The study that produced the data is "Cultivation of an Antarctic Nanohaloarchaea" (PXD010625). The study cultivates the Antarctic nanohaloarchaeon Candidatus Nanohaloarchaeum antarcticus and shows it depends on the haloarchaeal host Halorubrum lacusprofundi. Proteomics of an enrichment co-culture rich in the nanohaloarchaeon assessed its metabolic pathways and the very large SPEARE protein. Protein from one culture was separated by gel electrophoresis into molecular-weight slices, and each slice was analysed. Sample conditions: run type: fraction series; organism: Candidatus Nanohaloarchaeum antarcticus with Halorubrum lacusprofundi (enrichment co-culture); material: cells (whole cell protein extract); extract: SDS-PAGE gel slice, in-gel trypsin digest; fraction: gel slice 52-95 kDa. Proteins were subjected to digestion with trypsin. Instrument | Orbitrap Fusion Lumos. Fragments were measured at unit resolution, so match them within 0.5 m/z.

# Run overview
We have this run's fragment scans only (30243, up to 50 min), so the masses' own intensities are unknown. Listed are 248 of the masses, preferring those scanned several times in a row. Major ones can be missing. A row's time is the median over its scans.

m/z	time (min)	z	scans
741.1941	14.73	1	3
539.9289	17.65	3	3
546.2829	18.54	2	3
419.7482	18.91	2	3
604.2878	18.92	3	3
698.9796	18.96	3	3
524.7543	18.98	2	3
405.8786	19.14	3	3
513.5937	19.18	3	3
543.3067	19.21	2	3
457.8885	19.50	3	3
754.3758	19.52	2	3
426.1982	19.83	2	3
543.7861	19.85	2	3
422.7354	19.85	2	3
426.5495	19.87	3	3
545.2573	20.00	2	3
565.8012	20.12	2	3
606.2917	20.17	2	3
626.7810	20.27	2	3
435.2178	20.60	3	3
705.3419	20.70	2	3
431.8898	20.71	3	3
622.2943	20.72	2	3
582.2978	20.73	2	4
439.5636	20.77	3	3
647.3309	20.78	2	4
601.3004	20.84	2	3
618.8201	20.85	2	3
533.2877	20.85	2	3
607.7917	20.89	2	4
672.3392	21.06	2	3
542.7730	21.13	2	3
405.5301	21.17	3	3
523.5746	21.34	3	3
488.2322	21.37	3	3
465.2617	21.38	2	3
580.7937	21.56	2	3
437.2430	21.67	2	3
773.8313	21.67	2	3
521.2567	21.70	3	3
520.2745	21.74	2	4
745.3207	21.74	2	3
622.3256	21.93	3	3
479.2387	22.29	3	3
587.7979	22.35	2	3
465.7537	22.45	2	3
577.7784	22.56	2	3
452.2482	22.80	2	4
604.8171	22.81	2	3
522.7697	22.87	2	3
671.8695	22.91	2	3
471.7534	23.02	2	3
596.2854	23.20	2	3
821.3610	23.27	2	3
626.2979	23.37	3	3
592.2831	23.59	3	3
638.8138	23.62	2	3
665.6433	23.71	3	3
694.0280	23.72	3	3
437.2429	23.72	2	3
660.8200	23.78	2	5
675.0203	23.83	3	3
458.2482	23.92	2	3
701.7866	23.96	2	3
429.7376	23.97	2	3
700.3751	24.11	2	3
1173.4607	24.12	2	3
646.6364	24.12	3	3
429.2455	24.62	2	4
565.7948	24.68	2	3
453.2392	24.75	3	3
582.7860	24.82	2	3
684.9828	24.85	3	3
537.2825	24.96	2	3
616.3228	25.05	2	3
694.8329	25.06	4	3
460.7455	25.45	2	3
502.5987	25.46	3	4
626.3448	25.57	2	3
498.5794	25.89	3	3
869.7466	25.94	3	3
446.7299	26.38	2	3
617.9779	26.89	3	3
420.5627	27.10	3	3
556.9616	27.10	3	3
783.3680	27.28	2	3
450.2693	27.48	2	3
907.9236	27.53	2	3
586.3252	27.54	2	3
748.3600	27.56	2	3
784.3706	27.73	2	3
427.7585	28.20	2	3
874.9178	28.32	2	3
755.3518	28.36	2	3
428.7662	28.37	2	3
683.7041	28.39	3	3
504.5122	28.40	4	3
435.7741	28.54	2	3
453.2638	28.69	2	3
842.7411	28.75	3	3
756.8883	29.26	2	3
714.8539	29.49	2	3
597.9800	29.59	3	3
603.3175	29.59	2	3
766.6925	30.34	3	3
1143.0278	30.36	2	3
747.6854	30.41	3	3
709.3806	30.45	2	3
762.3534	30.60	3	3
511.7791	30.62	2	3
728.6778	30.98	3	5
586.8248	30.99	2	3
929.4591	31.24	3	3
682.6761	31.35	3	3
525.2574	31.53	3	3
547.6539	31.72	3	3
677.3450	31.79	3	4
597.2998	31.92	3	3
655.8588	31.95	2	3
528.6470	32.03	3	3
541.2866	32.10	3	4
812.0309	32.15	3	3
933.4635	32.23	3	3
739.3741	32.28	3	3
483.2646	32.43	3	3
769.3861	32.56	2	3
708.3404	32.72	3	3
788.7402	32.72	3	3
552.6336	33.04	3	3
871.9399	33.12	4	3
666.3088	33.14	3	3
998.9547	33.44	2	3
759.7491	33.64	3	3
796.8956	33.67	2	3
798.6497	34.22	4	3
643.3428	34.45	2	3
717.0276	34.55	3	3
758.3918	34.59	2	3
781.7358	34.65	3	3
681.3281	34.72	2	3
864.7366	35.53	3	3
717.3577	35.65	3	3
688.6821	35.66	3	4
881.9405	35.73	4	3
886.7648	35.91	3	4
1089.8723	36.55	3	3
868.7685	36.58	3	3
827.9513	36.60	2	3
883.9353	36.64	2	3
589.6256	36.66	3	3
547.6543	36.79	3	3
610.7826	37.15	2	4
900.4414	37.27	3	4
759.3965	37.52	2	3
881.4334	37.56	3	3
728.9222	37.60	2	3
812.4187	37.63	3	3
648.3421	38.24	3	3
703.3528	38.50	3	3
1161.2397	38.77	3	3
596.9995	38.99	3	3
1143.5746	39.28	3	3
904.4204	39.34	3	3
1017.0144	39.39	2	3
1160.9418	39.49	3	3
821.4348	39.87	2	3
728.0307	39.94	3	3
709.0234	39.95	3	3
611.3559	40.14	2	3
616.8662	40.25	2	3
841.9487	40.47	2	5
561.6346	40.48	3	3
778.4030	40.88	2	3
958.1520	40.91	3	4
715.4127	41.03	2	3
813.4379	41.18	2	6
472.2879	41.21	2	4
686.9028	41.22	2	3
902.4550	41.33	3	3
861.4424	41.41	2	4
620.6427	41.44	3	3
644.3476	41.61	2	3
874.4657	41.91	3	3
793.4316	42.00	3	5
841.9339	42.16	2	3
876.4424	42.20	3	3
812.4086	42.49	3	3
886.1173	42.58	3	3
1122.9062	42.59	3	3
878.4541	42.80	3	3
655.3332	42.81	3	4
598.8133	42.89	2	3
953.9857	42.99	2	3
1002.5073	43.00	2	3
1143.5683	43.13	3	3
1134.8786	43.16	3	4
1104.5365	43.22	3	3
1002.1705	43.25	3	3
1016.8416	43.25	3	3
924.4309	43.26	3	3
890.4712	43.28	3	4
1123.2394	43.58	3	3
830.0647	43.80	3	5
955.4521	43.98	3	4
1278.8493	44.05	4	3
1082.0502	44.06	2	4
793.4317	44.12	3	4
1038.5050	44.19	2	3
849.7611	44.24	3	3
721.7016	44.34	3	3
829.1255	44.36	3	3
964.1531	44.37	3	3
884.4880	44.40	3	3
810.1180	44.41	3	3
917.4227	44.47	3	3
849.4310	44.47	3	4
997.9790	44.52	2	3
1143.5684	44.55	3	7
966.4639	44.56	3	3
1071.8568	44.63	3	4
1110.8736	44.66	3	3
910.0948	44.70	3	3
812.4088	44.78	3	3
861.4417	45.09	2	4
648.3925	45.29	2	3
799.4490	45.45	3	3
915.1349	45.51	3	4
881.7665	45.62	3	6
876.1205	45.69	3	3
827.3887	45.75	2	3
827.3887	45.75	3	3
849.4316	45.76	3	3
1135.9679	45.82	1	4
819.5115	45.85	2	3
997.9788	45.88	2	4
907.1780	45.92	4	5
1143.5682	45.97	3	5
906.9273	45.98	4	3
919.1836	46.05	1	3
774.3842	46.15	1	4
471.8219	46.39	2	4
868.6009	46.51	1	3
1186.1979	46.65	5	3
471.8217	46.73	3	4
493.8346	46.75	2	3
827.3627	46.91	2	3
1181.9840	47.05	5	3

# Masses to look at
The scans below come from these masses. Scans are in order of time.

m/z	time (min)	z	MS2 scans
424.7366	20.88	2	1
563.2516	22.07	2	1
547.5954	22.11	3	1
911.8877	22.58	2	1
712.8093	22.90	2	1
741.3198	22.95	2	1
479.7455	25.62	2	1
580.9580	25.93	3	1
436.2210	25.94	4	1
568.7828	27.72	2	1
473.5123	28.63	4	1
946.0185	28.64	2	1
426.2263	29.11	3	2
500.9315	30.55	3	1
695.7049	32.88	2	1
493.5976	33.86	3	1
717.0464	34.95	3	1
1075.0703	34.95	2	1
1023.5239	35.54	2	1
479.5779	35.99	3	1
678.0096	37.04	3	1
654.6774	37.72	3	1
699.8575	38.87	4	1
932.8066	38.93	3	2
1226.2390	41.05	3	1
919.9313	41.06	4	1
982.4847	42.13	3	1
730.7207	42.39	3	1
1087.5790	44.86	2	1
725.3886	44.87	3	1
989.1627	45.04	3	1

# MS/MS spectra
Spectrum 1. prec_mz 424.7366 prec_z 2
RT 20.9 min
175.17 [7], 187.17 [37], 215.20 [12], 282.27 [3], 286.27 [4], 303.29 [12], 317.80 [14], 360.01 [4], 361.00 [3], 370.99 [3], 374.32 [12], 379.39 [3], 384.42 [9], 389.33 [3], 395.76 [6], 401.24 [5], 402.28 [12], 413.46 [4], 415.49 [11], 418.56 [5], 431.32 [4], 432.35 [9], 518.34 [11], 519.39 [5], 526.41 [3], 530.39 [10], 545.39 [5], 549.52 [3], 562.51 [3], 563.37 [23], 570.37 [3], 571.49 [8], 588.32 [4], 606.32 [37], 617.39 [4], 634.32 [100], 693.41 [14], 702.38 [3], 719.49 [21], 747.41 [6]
Annotated peaks: 303.29 is y2; 563.37 is y4; 282.27 is y4++; 634.32 is y5; 317.80 is y5++; 747.41 is y6; 374.32 is y6++; 215.20 is b2; 702.38 is b6; 545.39 is y4-H2O; 617.39 is y5-NH3; 187.17 is a2; 518.34 is a5
Call: TIAEMRK (confidence 99%)

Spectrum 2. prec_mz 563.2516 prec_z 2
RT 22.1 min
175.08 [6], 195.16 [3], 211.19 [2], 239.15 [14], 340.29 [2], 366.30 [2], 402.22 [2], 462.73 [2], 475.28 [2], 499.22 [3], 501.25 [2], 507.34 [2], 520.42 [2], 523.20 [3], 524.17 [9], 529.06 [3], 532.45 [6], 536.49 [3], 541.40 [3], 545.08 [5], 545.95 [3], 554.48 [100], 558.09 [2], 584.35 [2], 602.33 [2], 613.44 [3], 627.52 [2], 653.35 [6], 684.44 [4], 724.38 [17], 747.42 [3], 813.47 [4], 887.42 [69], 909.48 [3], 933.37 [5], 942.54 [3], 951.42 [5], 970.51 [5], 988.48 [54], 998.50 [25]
Annotated peaks: 175.08 is y1; 524.17 is y4; 653.35 is y5; 724.38 is y6; 887.42 is y7; 988.48 is y8; 239.15 is b2; 402.22 is b3; 602.33 is b5; 951.42 is b8; 507.34 is y4-NH3; 970.51 is y8-H2O; 584.35 is b5-H2O; 747.42 is b6-H2O; 933.37 is b8-H2O; 211.19 is a2; 554.48 is p-H2O++
Call: HTYAEYADR (confidence 99%)

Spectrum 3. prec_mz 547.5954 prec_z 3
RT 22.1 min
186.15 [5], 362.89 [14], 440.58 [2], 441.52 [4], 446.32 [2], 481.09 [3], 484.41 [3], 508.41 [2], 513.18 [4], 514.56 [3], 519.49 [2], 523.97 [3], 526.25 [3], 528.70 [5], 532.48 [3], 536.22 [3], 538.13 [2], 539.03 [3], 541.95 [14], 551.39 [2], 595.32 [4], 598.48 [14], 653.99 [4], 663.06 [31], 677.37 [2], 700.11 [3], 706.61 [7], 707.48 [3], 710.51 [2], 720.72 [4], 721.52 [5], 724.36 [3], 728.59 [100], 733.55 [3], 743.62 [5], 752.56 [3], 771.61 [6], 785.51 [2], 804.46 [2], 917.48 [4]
Annotated peaks: 595.32 is y4; 724.36 is y5; 362.89 is y5++; 598.48 is y9++; 663.06 is y10++; 728.59 is y11++; 186.15 is b2; 446.32 is b4; 917.48 is b8; 523.97 is b9++; 541.95 is p-H2O+++
Call: GKMEVQEDERYTR (confidence 95%)

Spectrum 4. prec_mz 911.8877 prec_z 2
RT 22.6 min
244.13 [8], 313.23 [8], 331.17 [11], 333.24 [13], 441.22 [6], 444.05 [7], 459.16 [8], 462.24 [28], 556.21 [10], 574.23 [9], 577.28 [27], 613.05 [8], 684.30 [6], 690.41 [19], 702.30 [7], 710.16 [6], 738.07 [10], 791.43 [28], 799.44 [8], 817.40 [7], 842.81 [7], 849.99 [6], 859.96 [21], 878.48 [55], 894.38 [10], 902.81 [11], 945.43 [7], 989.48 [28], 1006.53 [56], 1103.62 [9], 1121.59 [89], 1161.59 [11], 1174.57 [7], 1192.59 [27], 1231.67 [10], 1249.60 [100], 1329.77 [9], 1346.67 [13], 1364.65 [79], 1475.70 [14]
Annotated peaks: 333.24 is y3; 462.24 is y4; 577.28 is y5; 690.41 is y6; 791.43 is y7; 878.48 is y8; 1006.53 is y9; 1121.59 is y10; 1192.59 is y11; 1249.60 is y12; 1364.65 is y13; 331.17 is b4; 459.16 is b5; 574.23 is b6; 702.30 is b8; 817.40 is b9; 945.43 is b10; 989.48 is y9-NH3; 1103.62 is y10-H2O; 1174.57 is y11-H2O; 1231.67 is y12-H2O; 1346.67 is y13-H2O; 1475.70 is y14-NH3; 738.07 is y14-H2O++; 313.23 is b4-H2O; 441.22 is b5-H2O; 556.21 is b6-H2O; 684.30 is b8-H2O; 799.44 is b9-H2O; 902.81 is p-H2O++
Call: AGSDQDGADQSTLDEGTR (confidence 99%)

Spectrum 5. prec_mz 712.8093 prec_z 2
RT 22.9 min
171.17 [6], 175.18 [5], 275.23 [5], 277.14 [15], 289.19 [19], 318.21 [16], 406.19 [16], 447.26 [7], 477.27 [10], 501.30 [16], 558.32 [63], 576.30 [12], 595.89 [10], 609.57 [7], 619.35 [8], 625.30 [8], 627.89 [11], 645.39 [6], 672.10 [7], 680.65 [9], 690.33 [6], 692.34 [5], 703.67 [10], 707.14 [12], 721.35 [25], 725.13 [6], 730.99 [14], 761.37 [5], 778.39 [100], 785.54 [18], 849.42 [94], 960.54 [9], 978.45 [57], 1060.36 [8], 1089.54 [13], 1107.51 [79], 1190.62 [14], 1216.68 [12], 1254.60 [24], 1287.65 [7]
Annotated peaks: 175.18 is y1; 289.19 is y2; 501.30 is y4; 558.32 is y5; 721.35 is y6; 778.39 is y7; 849.42 is y8; 978.45 is y9; 1107.51 is y10; 1254.60 is y11; 627.89 is y11++; 171.17 is b2; 318.21 is b3; 447.26 is b4; 576.30 is b5; 761.37 is y7-NH3; 960.54 is y9-H2O; 1089.54 is y10-H2O; 619.35 is a6; 703.67 is p-H2O++
Call: AVM[Oxidation]EEAGYGPDNR (confidence 99%)

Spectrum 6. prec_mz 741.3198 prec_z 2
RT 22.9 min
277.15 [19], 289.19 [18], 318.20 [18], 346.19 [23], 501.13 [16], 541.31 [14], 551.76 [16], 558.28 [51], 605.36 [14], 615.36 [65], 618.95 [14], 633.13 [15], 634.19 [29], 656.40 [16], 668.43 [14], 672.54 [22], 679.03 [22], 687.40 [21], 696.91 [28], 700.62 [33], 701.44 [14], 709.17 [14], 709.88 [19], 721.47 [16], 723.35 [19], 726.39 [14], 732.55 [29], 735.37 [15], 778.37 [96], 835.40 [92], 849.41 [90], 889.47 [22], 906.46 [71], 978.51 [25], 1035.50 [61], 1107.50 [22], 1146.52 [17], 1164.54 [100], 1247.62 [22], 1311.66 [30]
Annotated peaks: 289.19 is y2; 558.28 is y4; 615.36 is y5; 778.37 is y6; 835.40 is y7; 906.46 is y8; 1035.50 is y9; 1164.54 is y10; 1311.66 is y11; 656.40 is y11++; 318.20 is b3; 541.31 is y4-NH3; 889.47 is y8-NH3; 1146.52 is y10-H2O; 696.91 is y12-H2O++; 849.41 is b8-H2O; 732.55 is p-H2O++
Call: AVM[Oxidation]EEAGYGPD[Carbamidomethyl]NR (confidence 30%) / AVM[Oxidation]EE[Carbamidomethyl]AGYGPDNR (confidence 30%) / AVM[Oxidation]E[Carbamidomethyl]EAGYGPDNR (confidence 15%)
The fragments leave the site open.

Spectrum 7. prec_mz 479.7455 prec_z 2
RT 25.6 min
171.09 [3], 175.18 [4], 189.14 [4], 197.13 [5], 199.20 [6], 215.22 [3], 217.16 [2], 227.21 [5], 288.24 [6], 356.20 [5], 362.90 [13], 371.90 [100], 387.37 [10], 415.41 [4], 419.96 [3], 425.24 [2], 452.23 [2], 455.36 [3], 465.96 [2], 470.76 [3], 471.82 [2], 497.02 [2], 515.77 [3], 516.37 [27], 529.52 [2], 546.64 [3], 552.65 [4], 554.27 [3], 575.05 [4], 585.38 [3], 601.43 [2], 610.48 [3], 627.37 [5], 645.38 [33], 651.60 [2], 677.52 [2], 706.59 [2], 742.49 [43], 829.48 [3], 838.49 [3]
Annotated peaks: 175.18 is y1; 288.24 is y2; 387.37 is y3; 516.37 is y4; 645.38 is y5; 742.49 is y6; 371.90 is y6++; 829.48 is y7; 217.16 is b2; 627.37 is y5-H2O; 362.90 is y6-H2O++; 199.20 is b2-H2O; 425.24 is b4-H2O; 554.27 is b5-H2O; 189.14 is a2; 470.76 is p-H2O++
Call: ESPEEVIR (confidence 99%)

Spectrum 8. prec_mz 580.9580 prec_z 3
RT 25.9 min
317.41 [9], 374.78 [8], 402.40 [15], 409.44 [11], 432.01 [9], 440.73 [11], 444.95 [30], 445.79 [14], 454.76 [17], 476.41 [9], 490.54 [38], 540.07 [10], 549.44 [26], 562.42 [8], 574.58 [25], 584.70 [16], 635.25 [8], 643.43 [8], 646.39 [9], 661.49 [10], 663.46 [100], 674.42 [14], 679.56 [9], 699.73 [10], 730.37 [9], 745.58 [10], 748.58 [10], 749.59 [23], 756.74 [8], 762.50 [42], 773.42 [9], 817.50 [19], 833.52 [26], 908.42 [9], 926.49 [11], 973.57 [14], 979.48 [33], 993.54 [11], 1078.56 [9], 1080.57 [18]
Annotated peaks: 402.40 is y3; 549.44 is y4; 663.46 is y5; 762.50 is y6; 833.52 is y7; 993.54 is y8; 1080.57 is y9; 562.42 is b5; 748.58 is b7; 374.78 is b7++; 908.42 is b8; 454.76 is b8++; 979.48 is b9; 490.54 is b9++; 1078.56 is b10; 540.07 is b10++; 646.39 is y5-NH3; 643.43 is b6-H2O; 661.49 is b6 or b12-H2O++
Call: LHSHSVSC[Carbamidomethyl]AVNFVQR (confidence 99%)

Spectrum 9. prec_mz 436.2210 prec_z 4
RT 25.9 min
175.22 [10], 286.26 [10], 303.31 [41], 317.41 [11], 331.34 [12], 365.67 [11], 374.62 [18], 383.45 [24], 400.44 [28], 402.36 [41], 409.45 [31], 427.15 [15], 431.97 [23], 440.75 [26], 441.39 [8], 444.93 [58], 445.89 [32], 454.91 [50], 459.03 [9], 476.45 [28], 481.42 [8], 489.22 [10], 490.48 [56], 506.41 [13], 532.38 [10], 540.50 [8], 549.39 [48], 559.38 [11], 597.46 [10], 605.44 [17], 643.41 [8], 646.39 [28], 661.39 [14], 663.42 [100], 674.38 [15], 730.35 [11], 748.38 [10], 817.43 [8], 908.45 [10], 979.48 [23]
Annotated peaks: 175.22 is y1; 303.31 is y2; 402.36 is y3; 549.39 is y4; 663.42 is y5; 661.39 is b6; 331.34 is b6++; 748.38 is b7; 374.62 is b7++; 908.45 is b8; 454.91 is b8++; 979.48 is b9; 490.48 is b9++; 286.26 is y2-NH3; 646.39 is y5-NH3; 643.41 is b6-H2O; 481.42 is b9-H2O++; 441.39 is b12-H2O+++
Call: LHSHSVSC[Carbamidomethyl]AVNFVQR at M+1 (confidence 99%)

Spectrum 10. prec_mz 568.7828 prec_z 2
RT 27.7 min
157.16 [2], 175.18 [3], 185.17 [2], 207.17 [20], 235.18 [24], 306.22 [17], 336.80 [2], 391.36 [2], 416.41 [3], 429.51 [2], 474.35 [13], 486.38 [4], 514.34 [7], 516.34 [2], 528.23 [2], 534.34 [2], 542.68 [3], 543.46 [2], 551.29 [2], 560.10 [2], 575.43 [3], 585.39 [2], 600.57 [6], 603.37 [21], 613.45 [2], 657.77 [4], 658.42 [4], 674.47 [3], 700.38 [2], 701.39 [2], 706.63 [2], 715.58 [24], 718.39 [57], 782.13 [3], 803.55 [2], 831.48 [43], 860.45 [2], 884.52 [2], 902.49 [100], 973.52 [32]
Annotated peaks: 175.18 is y1; 474.35 is y4; 603.37 is y5; 718.39 is y6; 831.48 is y7; 416.41 is y7++; 902.49 is y8; 973.52 is y9; 235.18 is b2; 306.22 is b3; 534.34 is b5; 157.16 is y1-H2O; 585.39 is y5-H2O; 700.38 is y6-H2O; 701.39 is y6-NH3; 884.52 is y8-H2O; 516.34 is b5-H2O; 207.17 is a2
Call: YAALDEGIER (confidence 99%)

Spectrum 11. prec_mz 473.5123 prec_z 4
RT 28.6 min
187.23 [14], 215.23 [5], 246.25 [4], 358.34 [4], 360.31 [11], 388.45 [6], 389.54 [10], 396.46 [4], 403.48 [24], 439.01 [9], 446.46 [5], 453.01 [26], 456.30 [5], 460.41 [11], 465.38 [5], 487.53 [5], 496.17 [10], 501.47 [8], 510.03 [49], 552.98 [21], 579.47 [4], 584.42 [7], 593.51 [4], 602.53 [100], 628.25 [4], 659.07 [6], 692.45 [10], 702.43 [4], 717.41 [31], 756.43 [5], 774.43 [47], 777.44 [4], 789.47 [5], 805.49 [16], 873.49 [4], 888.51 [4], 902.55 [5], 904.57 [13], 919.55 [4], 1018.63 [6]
Annotated peaks: 246.25 is y2; 360.31 is y3; 602.53 is y5; 717.41 is y6; 774.43 is y7; 873.49 is y8; 692.45 is b6; 805.49 is b7; 403.48 is b7++; 904.57 is b8; 453.01 is b8++; 1018.63 is b9; 510.03 is b9++; 456.30 is y4-NH3; 584.42 is y5-H2O; 756.43 is y7-H2O
Call: IKHPSEIVNVGDEINVK (confidence 99%)

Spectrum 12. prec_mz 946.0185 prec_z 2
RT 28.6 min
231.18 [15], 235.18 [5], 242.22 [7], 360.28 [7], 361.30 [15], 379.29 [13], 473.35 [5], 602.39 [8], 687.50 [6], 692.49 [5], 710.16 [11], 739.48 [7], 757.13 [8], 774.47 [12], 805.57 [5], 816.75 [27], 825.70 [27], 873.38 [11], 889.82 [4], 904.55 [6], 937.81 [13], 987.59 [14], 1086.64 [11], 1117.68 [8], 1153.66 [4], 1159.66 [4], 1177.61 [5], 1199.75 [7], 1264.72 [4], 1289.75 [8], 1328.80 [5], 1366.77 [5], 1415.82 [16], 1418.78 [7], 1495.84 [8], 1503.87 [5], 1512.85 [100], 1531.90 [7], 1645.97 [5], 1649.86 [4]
The same neutral mass as scan 11, at another charge and at about the same time. Shared peaks include that scan's b6, b7, b8, y3, y5, y7 and y8.
Annotated peaks: 360.28 is y3; 473.35 is y4; 602.39 is y5; 774.47 is y7; 873.38 is y8; 987.59 is y9; 1086.64 is y10; 1199.75 is y11; 1328.80 is y12; 1415.82 is y13; 1512.85 is y14; 757.13 is y14++; 1649.86 is y15; 825.70 is y15++; 889.82 is y16++; 242.22 is b2; 379.29 is b3; 692.49 is b6; 805.57 is b7; 904.55 is b8; 1117.68 is b10; 1289.75 is b12; 1418.78 is b13; 710.16 is b13++; 1531.90 is b14; 1645.97 is b15; 1495.84 is y14-NH3; 816.75 is y15-H2O++; 361.30 is b3-H2O; 1503.87 is a14
Call: IKHPSEIVNVGDEINVK (confidence 99%)

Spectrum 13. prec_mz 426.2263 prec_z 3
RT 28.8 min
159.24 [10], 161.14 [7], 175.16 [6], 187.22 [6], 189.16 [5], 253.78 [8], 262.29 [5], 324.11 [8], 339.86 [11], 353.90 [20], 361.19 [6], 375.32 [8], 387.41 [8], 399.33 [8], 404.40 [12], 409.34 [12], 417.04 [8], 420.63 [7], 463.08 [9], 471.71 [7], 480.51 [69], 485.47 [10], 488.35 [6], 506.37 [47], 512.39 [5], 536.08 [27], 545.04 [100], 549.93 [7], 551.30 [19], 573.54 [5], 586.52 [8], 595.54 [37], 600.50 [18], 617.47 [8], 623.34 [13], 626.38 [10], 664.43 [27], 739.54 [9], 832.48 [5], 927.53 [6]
Annotated peaks: 175.16 is y1; 375.32 is y3; 488.35 is y4; 617.47 is y5; 387.41 is y6++; 480.51 is y7++; 545.04 is y8++; 595.54 is y9++; 189.16 is b2; 536.08 is y8-H2O++; 586.52 is y9-H2O++; 161.14 is a2; 159.24 is immonium W
Call: STEWRELVTR (confidence 99%)

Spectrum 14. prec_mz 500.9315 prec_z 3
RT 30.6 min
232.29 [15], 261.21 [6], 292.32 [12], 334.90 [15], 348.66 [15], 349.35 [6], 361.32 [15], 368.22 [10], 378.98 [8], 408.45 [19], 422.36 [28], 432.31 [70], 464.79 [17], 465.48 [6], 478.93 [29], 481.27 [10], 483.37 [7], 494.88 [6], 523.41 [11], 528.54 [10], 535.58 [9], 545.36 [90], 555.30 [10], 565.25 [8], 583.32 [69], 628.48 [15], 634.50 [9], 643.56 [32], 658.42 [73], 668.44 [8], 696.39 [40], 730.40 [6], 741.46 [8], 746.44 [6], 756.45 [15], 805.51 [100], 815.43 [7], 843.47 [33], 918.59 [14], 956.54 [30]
Annotated peaks: 232.29 is y2; 361.32 is y3; 432.31 is y4; 545.36 is y5; 658.42 is y6; 805.51 is y7; 918.59 is y8; 528.54 is y9++; 643.56 is y11++; 583.32 is b5; 292.32 is b5++; 696.39 is b6; 348.66 is b6++; 843.47 is b7; 422.36 is b7++; 956.54 is b8; 478.93 is b8++; 535.58 is b9++; 634.50 is y11-H2O++; 565.25 is b5-H2O; 555.30 is a5; 815.43 is a7; 494.88 is p-H2O+++
Call: SKDDHLFLLAEGR (confidence 99%)

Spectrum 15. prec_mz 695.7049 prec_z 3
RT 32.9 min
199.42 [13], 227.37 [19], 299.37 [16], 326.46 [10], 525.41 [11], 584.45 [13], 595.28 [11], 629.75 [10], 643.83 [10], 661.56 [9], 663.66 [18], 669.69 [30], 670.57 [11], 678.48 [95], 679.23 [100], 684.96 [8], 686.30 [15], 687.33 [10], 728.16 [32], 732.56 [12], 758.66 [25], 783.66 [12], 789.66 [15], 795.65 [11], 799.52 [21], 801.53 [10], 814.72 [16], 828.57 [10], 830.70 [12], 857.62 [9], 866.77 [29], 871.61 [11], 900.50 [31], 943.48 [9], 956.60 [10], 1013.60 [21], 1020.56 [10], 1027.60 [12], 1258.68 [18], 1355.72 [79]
Annotated peaks: nothing assigned
Call: no reliable match

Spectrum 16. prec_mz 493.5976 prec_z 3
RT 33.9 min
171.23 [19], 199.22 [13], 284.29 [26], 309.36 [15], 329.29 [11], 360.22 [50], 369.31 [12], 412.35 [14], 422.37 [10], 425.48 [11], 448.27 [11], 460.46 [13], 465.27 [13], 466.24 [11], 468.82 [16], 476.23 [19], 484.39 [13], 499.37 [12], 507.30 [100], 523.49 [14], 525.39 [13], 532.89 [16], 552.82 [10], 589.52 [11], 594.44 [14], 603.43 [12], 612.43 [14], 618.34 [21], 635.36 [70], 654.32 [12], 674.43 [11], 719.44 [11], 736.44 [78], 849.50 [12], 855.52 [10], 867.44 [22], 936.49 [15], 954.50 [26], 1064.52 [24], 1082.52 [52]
Annotated peaks: 360.22 is y3; 507.30 is y4; 635.36 is y5; 736.44 is y6; 867.44 is y7; 954.50 is y8; 1082.52 is y10; 171.23 is b2; 284.29 is b3; 525.39 is b6; 612.43 is b7; 618.34 is y5-NH3; 719.44 is y6-NH3; 936.49 is y8-H2O; 468.82 is y8-H2O++; 1064.52 is y10-H2O; 532.89 is y10-H2O++; 594.44 is b7-H2O
Call: VAIIGASMTQFGQR (confidence 99%)

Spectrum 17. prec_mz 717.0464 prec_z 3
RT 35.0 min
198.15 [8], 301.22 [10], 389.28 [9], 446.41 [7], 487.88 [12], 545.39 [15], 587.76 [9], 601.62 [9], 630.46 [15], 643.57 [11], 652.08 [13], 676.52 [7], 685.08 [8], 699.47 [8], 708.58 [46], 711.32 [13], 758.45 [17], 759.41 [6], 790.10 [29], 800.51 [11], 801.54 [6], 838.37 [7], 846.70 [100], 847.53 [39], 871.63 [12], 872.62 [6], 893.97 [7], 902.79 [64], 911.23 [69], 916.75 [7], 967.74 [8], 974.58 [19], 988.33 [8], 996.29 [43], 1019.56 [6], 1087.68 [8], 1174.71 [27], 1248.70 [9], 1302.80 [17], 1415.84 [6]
Annotated peaks: 446.41 is y4; 545.39 is y5; 974.58 is y9; 487.88 is y9++; 1087.68 is y10; 1174.71 is y11; 587.76 is y11++; 1302.80 is y12; 652.08 is y12++; 1415.84 is y13; 708.58 is y13++; 790.10 is y14++; 911.23 is y16++; 967.74 is y17++; 996.29 is y18++; 902.79 is b17++; 988.33 is b19++; 198.15 is b3-H2O; 893.97 is b17-H2O++; 301.22 is a4; 643.57 is b12-H2O++ or y12-NH3++; 699.47 is y7-H2O or y13-H2O++; 846.70 is y8 or y15++; 711.32 is p-H2O+++
Call: GTGLQNYLQSLKEGDVTVAR (confidence 99%)

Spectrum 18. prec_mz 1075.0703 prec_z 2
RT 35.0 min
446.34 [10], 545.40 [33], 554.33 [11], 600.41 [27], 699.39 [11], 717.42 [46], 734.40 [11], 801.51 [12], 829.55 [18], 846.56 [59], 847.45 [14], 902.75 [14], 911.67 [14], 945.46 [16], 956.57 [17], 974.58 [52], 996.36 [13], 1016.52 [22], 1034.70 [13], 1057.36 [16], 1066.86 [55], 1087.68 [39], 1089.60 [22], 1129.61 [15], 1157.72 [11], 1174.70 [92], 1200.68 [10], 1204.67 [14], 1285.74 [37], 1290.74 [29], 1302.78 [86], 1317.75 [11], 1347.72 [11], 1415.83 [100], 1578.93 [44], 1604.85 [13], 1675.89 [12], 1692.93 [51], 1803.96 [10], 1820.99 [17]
The same neutral mass as scan 17, in a different charge state and at about the same time. The peaks in common include that scan's y4, y5, y9, y10, y11, y12, y13 and y18++.
Annotated peaks: 446.34 is y4; 545.40 is y5; 717.42 is y7; 846.56 is y8; 974.58 is y9; 1087.68 is y10; 1174.70 is y11; 1302.78 is y12; 1415.83 is y13; 1578.93 is y14; 1692.93 is y15; 1820.99 is y16; 996.36 is y18++; 734.40 is b7; 847.45 is b8; 1604.85 is b15; 699.39 is y7-H2O; 956.57 is y9-H2O; 1803.96 is y16-NH3; 554.33 is b6-NH3; 829.55 is b8-H2O or y8-NH3; 1157.72 is b11-H2O or y11-NH3; 1285.74 is b12-H2O or y12-NH3; 1675.89 is y15-NH3 or a16
Call: GTGLQNYLQSLKEGDVTVAR (confidence 99%)

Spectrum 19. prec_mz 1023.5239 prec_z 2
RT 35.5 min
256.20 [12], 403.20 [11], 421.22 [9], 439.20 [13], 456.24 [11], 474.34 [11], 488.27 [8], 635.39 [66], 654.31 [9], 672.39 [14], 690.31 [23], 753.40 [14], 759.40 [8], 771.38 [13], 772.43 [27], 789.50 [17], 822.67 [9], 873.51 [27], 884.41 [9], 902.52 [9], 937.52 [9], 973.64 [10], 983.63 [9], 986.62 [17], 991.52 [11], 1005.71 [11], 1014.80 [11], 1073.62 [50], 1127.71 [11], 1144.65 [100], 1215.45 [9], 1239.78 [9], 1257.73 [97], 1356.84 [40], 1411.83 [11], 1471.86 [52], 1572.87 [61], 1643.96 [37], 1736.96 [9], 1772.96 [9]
Annotated peaks: 439.20 is y3; 635.39 is y5; 772.43 is y6; 873.51 is y7; 986.62 is y8; 1073.62 is y9; 1144.65 is y10; 1257.73 is y11; 1356.84 is y12; 1471.86 is y13; 1572.87 is y14; 1643.96 is y15; 822.67 is y15++; 1772.96 is y16; 403.20 is b4; 474.34 is b5; 690.31 is b7; 789.50 is b8; 902.52 is b9; 1411.83 is b14; 1736.96 is b17; 421.22 is y3-H2O; 1127.71 is y10-NH3; 1239.78 is y11-H2O; 256.20 is b3-H2O; 456.24 is b5-H2O; 672.39 is b7-H2O; 771.38 is b8-H2O; 884.41 is b9-H2O; 1014.80 is p-H2O++
Call: TTAEATDVIASLTHPVEYK (confidence 99%)

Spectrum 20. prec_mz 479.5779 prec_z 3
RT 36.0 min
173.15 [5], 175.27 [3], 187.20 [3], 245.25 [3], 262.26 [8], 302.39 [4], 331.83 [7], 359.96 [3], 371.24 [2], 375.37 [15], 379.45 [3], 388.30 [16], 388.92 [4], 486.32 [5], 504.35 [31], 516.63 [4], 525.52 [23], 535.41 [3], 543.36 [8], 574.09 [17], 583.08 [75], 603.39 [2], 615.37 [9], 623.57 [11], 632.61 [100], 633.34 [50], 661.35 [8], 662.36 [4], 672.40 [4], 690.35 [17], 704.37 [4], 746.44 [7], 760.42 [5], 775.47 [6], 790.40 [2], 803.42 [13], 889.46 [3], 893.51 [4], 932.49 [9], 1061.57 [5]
Annotated peaks: 175.27 is y1; 262.26 is y2; 375.37 is y3; 504.35 is y4; 633.34 is y5; 746.44 is y6; 893.51 is y7; 525.52 is y8++; 583.08 is y9++; 632.61 is y10++; 173.15 is b2; 543.36 is b5; 690.35 is b6; 803.42 is b7; 932.49 is b8; 1061.57 is b9; 245.25 is y2-NH3; 486.32 is y4-H2O; 615.37 is y5-H2O; 574.09 is y9-H2O++; 623.57 is y10-H2O++; 672.40 is b6-H2O
Call: GDVDRFLEELSR at M+1 (confidence 99%)

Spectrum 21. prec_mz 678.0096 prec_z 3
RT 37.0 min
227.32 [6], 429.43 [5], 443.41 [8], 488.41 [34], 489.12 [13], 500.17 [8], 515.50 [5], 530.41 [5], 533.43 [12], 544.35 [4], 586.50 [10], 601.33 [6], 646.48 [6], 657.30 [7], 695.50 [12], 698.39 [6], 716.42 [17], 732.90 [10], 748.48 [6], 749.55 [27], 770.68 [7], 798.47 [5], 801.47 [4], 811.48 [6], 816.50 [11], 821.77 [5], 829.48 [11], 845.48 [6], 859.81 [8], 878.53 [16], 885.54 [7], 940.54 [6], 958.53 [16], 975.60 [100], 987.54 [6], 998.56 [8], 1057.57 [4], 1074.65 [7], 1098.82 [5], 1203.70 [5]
Annotated peaks: 515.50 is y4; 586.50 is y5; 749.55 is y6; 878.53 is y7; 975.60 is y8; 488.41 is y8++; 1074.65 is y9; 1203.70 is y10; 530.41 is b5; 601.33 is b6; 829.48 is b8; 958.53 is b9; 1057.57 is b10; 698.39 is b7-H2O; 811.48 is b8-H2O; 940.54 is b9-H2O; 801.47 is a8; 716.42 is b7 or y12++
Call: TAEDLADIEVPEYAQVIR (confidence 99%)

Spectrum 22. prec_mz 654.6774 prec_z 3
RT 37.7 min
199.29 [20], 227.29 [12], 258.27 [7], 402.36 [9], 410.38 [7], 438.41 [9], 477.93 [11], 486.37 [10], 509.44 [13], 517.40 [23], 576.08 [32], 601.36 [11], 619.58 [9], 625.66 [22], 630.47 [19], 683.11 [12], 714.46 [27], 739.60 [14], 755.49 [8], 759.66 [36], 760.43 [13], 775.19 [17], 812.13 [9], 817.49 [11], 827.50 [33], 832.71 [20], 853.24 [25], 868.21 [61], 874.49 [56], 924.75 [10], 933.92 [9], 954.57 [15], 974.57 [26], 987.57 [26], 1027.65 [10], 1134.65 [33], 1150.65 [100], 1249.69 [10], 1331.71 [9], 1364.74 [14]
Annotated peaks: 402.36 is y4; 517.40 is y5; 630.47 is y6; 759.66 is y7; 874.49 is y8; 987.57 is y9; 1134.65 is y10; 853.24 is y15++; 601.36 is b5; 714.46 is b6; 827.50 is b7; 974.57 is b8; 1331.71 is b11
Call: KQSPC[Carbamidomethyl]IIFIDEIDAVGR at M+1 (confidence 99%)

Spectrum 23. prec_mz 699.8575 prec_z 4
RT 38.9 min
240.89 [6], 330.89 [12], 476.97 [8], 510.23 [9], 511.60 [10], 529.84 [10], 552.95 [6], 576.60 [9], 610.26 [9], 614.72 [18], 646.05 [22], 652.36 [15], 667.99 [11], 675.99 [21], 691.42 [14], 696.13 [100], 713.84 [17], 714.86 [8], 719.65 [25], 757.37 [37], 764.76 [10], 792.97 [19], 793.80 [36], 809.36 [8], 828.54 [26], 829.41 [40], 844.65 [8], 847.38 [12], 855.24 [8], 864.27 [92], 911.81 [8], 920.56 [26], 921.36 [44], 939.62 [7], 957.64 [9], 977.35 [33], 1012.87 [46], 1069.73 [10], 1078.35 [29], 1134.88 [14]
Annotated peaks: 921.36 is y7; 764.76 is y13++; 792.97 is y14++; 828.54 is y15++; 552.95 is y15+++; 864.27 is y16++; 576.60 is y16+++; 920.56 is y17++; 977.35 is y18++; 1012.87 is y19++; 1078.35 is y20++; 1134.88 is y21++; 847.38 is y24+++; 844.65 is b8; 957.64 is b9; 1069.73 is b21++; 939.62 is b9-H2O; 510.23 is y13+++ or y8++; 713.84 is y12++ or b21+++
Call: EKDGVLMALLAAGTHAAEPFDNRVDR (confidence 99%)

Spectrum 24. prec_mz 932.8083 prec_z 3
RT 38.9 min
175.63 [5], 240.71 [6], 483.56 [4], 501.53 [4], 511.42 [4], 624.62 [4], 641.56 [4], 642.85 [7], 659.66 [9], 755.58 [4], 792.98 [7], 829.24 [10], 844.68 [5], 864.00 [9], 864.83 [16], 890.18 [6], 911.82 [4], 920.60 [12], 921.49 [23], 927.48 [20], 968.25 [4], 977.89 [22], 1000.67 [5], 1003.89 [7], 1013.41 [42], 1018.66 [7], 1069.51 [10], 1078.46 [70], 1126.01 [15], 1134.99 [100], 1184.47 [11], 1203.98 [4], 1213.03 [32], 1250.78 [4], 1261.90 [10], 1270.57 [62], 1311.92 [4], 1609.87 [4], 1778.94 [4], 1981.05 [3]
The same neutral mass as scan 23, in a different charge state and at about the same time. Shared peaks include that scan's b8, y7, y14++, y16++, y17++, y20++ and y21++.
Annotated peaks: 659.66 is y5; 921.49 is y7; 1018.66 is y8; 792.98 is y14++; 864.00 is y16++; 920.60 is y17++; 1078.46 is y20++; 1134.99 is y21++; 1184.47 is y22++; 1270.57 is y24++; 844.68 is b8; 1778.94 is b18; 1311.92 is b25++; 641.56 is y5-H2O; 1000.67 is y8-H2O; 911.82 is y17-H2O++; 968.25 is y18-H2O++; 1126.01 is y21-H2O++; 1203.98 is y23-H2O++; 511.42 is b5-H2O; 624.62 is b6-H2O; 501.53 is a5; 1069.51 is y20-H2O++ or b21++; 1213.03 is y23++ or b12
Call: EKDGVLMALLAAGTHAAEPFDNRVDR (confidence 90%)

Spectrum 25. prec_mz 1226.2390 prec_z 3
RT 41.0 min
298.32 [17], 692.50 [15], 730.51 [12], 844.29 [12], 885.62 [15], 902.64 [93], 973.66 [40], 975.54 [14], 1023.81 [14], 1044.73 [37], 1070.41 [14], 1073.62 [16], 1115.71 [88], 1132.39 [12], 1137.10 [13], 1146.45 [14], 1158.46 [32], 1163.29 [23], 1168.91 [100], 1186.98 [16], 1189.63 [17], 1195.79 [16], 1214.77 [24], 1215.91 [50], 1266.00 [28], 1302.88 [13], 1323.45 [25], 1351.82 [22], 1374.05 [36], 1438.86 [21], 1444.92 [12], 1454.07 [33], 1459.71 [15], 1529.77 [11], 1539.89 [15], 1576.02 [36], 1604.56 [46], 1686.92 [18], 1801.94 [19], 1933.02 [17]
Annotated peaks: 692.50 is y6; 902.64 is y8; 973.66 is y9; 1044.73 is y10; 1115.71 is y11; 1214.77 is y12; 1351.82 is y13; 1438.86 is y14; 1539.89 is y15; 1686.92 is y16; 1801.94 is y17; 1933.02 is y18; 1023.81 is y19++; 1158.46 is y22++; 1215.91 is y23++; 1266.00 is y24++; 1323.45 is y25++; 1374.05 is y26++; 1454.07 is y27++; 1576.02 is y29++; 1604.56 is y30++; 1168.91 is y33+++; 885.62 is y8-NH3; 1444.92 is y27-H2O++; 844.29 is y24+++ or y16++; 1186.98 is y34-H2O+++ or y34-NH3+++
Call: TAPAEGPFC[Carbamidomethyl]TDVDGNVLMDFTSHVAAAPLGYNNPK (confidence 99%)

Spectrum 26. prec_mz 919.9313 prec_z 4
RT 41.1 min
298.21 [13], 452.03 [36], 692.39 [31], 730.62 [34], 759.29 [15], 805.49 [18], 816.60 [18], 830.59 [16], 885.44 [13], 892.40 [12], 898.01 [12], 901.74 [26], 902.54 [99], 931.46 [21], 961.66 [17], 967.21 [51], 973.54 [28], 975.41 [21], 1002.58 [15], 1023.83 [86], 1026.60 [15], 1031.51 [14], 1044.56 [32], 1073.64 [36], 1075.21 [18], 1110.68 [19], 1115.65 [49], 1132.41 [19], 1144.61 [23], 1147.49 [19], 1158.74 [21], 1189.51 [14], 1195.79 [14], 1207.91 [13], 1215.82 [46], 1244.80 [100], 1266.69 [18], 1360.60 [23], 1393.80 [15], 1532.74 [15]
The same neutral mass as scan 25, in a different charge state and at about the same time. The peaks in common include scan 25's y6, y8, y9, y10, y11, y19++, y22++ and y23++.
Annotated peaks: 692.39 is y6; 805.49 is y7; 902.54 is y8; 452.03 is y8++; 973.54 is y9; 1044.56 is y10; 1115.65 is y11; 901.74 is y17++; 967.21 is y18++; 1023.83 is y19++; 1158.74 is y22++; 1215.82 is y23++; 931.46 is b9; 1147.49 is b11; 1532.74 is b15; 816.60 is b16++; 885.44 is y8-NH3; 1026.60 is y10-H2O
Call: TAPAEGPFC[Carbamidomethyl]TDVDGNVLMDFTSHVAAAPLGYNNPK (confidence 90%)

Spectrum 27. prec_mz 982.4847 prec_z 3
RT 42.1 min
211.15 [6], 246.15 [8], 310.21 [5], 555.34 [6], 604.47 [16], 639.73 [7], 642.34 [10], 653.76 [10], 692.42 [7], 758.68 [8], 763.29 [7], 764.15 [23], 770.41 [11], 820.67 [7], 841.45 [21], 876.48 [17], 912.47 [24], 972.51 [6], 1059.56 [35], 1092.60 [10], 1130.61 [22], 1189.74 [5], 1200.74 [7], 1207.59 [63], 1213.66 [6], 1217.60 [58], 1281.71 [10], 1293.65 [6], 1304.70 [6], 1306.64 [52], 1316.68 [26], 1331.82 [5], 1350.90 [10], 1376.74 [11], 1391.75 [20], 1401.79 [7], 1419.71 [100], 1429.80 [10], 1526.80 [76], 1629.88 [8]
Annotated peaks: 246.15 is y2; 555.34 is y5; 642.34 is y6; 770.41 is y7; 841.45 is y8; 912.47 is y9; 1059.56 is y10; 1130.61 is y11; 1217.60 is y12; 1316.68 is y13; 1429.80 is y14; 1526.80 is y15; 764.15 is y15++; 820.67 is y16++; 692.42 is b6; 763.29 is b7; 876.48 is b8; 1092.60 is b10; 1207.59 is b11; 604.47 is b11++; 1306.64 is b12; 653.76 is b12++; 1419.71 is b13; 758.68 is b14++; 1629.88 is b15; 1350.90 is b26++; 1401.79 is b13-H2O; 1391.75 is a13
Call: DAFRSDALTDDVLPLVSAFAAQSHGDAR (confidence 99%)

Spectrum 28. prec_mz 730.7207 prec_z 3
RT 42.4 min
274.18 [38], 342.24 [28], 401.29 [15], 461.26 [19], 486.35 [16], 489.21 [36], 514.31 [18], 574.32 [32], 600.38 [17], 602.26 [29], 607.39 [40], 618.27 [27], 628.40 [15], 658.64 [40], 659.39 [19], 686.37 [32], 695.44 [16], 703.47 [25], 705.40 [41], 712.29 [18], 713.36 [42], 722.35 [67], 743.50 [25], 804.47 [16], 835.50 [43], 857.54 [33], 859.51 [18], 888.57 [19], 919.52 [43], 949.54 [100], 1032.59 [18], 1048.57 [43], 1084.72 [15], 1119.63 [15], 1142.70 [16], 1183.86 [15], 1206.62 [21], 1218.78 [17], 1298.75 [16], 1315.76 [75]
Annotated peaks: 274.18 is y2; 607.39 is y5; 722.35 is y6; 835.50 is y7; 949.54 is y8; 1048.57 is y9; 1218.78 is y11; 1315.76 is y12; 658.64 is y12++; 401.29 is b4; 514.31 is b5; 1142.70 is b11; 705.40 is y6-NH3; 1298.75 is y12-NH3; 486.35 is a5
Call: GITELITM[Oxidation]PGLVNLDFADVR (confidence 99%)

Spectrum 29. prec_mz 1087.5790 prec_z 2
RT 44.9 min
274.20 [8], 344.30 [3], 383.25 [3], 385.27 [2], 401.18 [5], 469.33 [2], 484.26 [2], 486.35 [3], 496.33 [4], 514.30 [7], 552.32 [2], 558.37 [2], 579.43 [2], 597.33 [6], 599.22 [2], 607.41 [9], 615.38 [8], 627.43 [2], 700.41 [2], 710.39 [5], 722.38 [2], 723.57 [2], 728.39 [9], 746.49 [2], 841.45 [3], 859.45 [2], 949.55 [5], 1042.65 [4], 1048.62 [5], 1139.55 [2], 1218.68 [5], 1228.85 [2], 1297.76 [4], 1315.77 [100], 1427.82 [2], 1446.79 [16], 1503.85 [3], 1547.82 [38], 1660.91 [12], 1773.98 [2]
Relative to scan 28, the neutral mass is about 16.00 Da lighter. The peaks in common include scan 28's b5, y2, y5, y6, y8, y9, y11 and y12.
Annotated peaks: 274.20 is y2; 607.41 is y5; 722.38 is y6; 949.55 is y8; 1048.62 is y9; 1218.68 is y11; 1315.77 is y12; 1446.79 is y13; 1547.82 is y14; 1660.91 is y15; 1773.98 is y16; 401.18 is b4; 514.30 is b5; 627.43 is b6; 728.39 is b7; 859.45 is b8; 1297.76 is y12-H2O; 383.25 is b4-H2O; 496.33 is b5-H2O; 710.39 is b7-H2O; 841.45 is b8-H2O; 486.35 is a5; 700.41 is a7
Call: GITELITMPGLVNLDFADVR (confidence 99%)

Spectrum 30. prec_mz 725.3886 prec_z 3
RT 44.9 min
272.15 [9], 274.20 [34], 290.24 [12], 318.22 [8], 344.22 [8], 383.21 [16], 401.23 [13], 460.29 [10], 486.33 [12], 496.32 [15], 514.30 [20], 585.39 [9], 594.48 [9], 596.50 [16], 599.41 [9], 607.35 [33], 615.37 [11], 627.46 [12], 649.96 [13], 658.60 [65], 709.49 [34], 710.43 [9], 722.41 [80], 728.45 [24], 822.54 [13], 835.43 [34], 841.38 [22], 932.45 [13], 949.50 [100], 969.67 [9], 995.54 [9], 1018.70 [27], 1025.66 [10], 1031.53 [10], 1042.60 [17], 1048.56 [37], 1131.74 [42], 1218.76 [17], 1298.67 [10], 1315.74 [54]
Same neutral mass as scan 29, in a different charge state and at about the same time. Shared peaks include that scan's b7, y2, y5, y6, y8, y9, y11 and y12.
Annotated peaks: 274.20 is y2; 460.29 is y4; 607.35 is y5; 722.41 is y6; 835.43 is y7; 949.50 is y8; 1048.56 is y9; 1218.76 is y11; 1315.74 is y12; 658.60 is y12++; 272.15 is b3; 401.23 is b4; 514.30 is b5; 627.46 is b6; 728.45 is b7; 932.45 is y8-NH3; 1031.53 is y9-NH3; 1298.67 is y12-NH3; 383.21 is b4-H2O; 496.32 is b5-H2O; 841.38 is b8-H2O; 995.54 is b10-H2O; 486.33 is a5; 599.41 is a6
Call: GITELITMPGLVNLDFADVR (confidence 99%)

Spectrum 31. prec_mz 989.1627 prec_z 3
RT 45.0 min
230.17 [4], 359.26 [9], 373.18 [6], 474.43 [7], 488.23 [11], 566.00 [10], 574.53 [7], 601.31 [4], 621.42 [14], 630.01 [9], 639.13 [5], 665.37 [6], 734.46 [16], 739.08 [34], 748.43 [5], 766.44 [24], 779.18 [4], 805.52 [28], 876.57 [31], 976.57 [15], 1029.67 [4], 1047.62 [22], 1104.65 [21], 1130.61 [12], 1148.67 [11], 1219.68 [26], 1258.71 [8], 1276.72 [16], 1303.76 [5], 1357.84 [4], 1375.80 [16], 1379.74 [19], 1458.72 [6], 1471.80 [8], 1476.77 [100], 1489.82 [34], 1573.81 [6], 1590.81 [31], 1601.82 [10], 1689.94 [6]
Annotated peaks: 359.26 is y3; 474.43 is y4; 621.42 is y5; 734.46 is y6; 805.52 is y7; 876.57 is y8; 1104.65 is y10; 1219.68 is y11; 1379.74 is y12; 1476.77 is y13; 739.08 is y13++; 1590.81 is y14; 1689.94 is y15; 665.37 is b6; 766.44 is b7; 976.57 is b9; 1047.62 is b10; 1148.67 is b11; 1276.72 is b12; 639.13 is b12++; 1375.80 is b13; 1489.82 is b14; 1458.72 is y13-H2O; 1573.81 is y14-NH3; 748.43 is b7-H2O; 1029.67 is b10-H2O; 1130.61 is b11-H2O; 566.00 is b11-H2O++; 1258.71 is b12-H2O; 630.01 is b12-H2O++; 1357.84 is b13-H2O; 1471.80 is b14-H2O
Call: GLDLEHTPLATQVNPC[Carbamidomethyl]DDLAALFDALR (confidence 99%)

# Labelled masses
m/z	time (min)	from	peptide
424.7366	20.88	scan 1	TIAEMRK
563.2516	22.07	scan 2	HTYAEYADR
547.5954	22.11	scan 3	GKMEVQEDERYTR
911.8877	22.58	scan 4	AGSDQDGADQSTLDEGTR
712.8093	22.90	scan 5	AVM[Oxidation]EEAGYGPDNR
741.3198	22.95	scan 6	AVM[Oxidation]EEAGYGPD[Carbamidomethyl]NR (only a guess)
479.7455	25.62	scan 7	ESPEEVIR
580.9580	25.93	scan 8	LHSHSVSC[Carbamidomethyl]AVNFVQR
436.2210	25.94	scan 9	LHSHSVSC[Carbamidomethyl]AVNFVQR at M+1
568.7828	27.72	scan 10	YAALDEGIER
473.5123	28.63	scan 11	IKHPSEIVNVGDEINVK
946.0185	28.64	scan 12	IKHPSEIVNVGDEINVK
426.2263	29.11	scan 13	STEWRELVTR
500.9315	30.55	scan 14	SKDDHLFLLAEGR
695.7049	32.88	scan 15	unknown
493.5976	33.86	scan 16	VAIIGASMTQFGQR
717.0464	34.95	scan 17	GTGLQNYLQSLKEGDVTVAR
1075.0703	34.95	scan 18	GTGLQNYLQSLKEGDVTVAR
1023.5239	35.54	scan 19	TTAEATDVIASLTHPVEYK
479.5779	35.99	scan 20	GDVDRFLEELSR at M+1
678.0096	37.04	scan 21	TAEDLADIEVPEYAQVIR
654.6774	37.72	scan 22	KQSPC[Carbamidomethyl]IIFIDEIDAVGR at M+1
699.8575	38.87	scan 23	EKDGVLMALLAAGTHAAEPFDNRVDR
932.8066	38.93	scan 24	EKDGVLMALLAAGTHAAEPFDNRVDR
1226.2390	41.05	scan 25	TAPAEGPFC[Carbamidomethyl]TDVDGNVLMDFTSHVAAAPLGYNNPK
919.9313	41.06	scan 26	TAPAEGPFC[Carbamidomethyl]TDVDGNVLMDFTSHVAAAPLGYNNPK
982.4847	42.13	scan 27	DAFRSDALTDDVLPLVSAFAAQSHGDAR
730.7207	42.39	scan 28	GITELITM[Oxidation]PGLVNLDFADVR
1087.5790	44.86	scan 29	GITELITMPGLVNLDFADVR
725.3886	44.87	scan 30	GITELITMPGLVNLDFADVR
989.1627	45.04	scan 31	GLDLEHTPLATQVNPC[Carbamidomethyl]DDLAALFDALR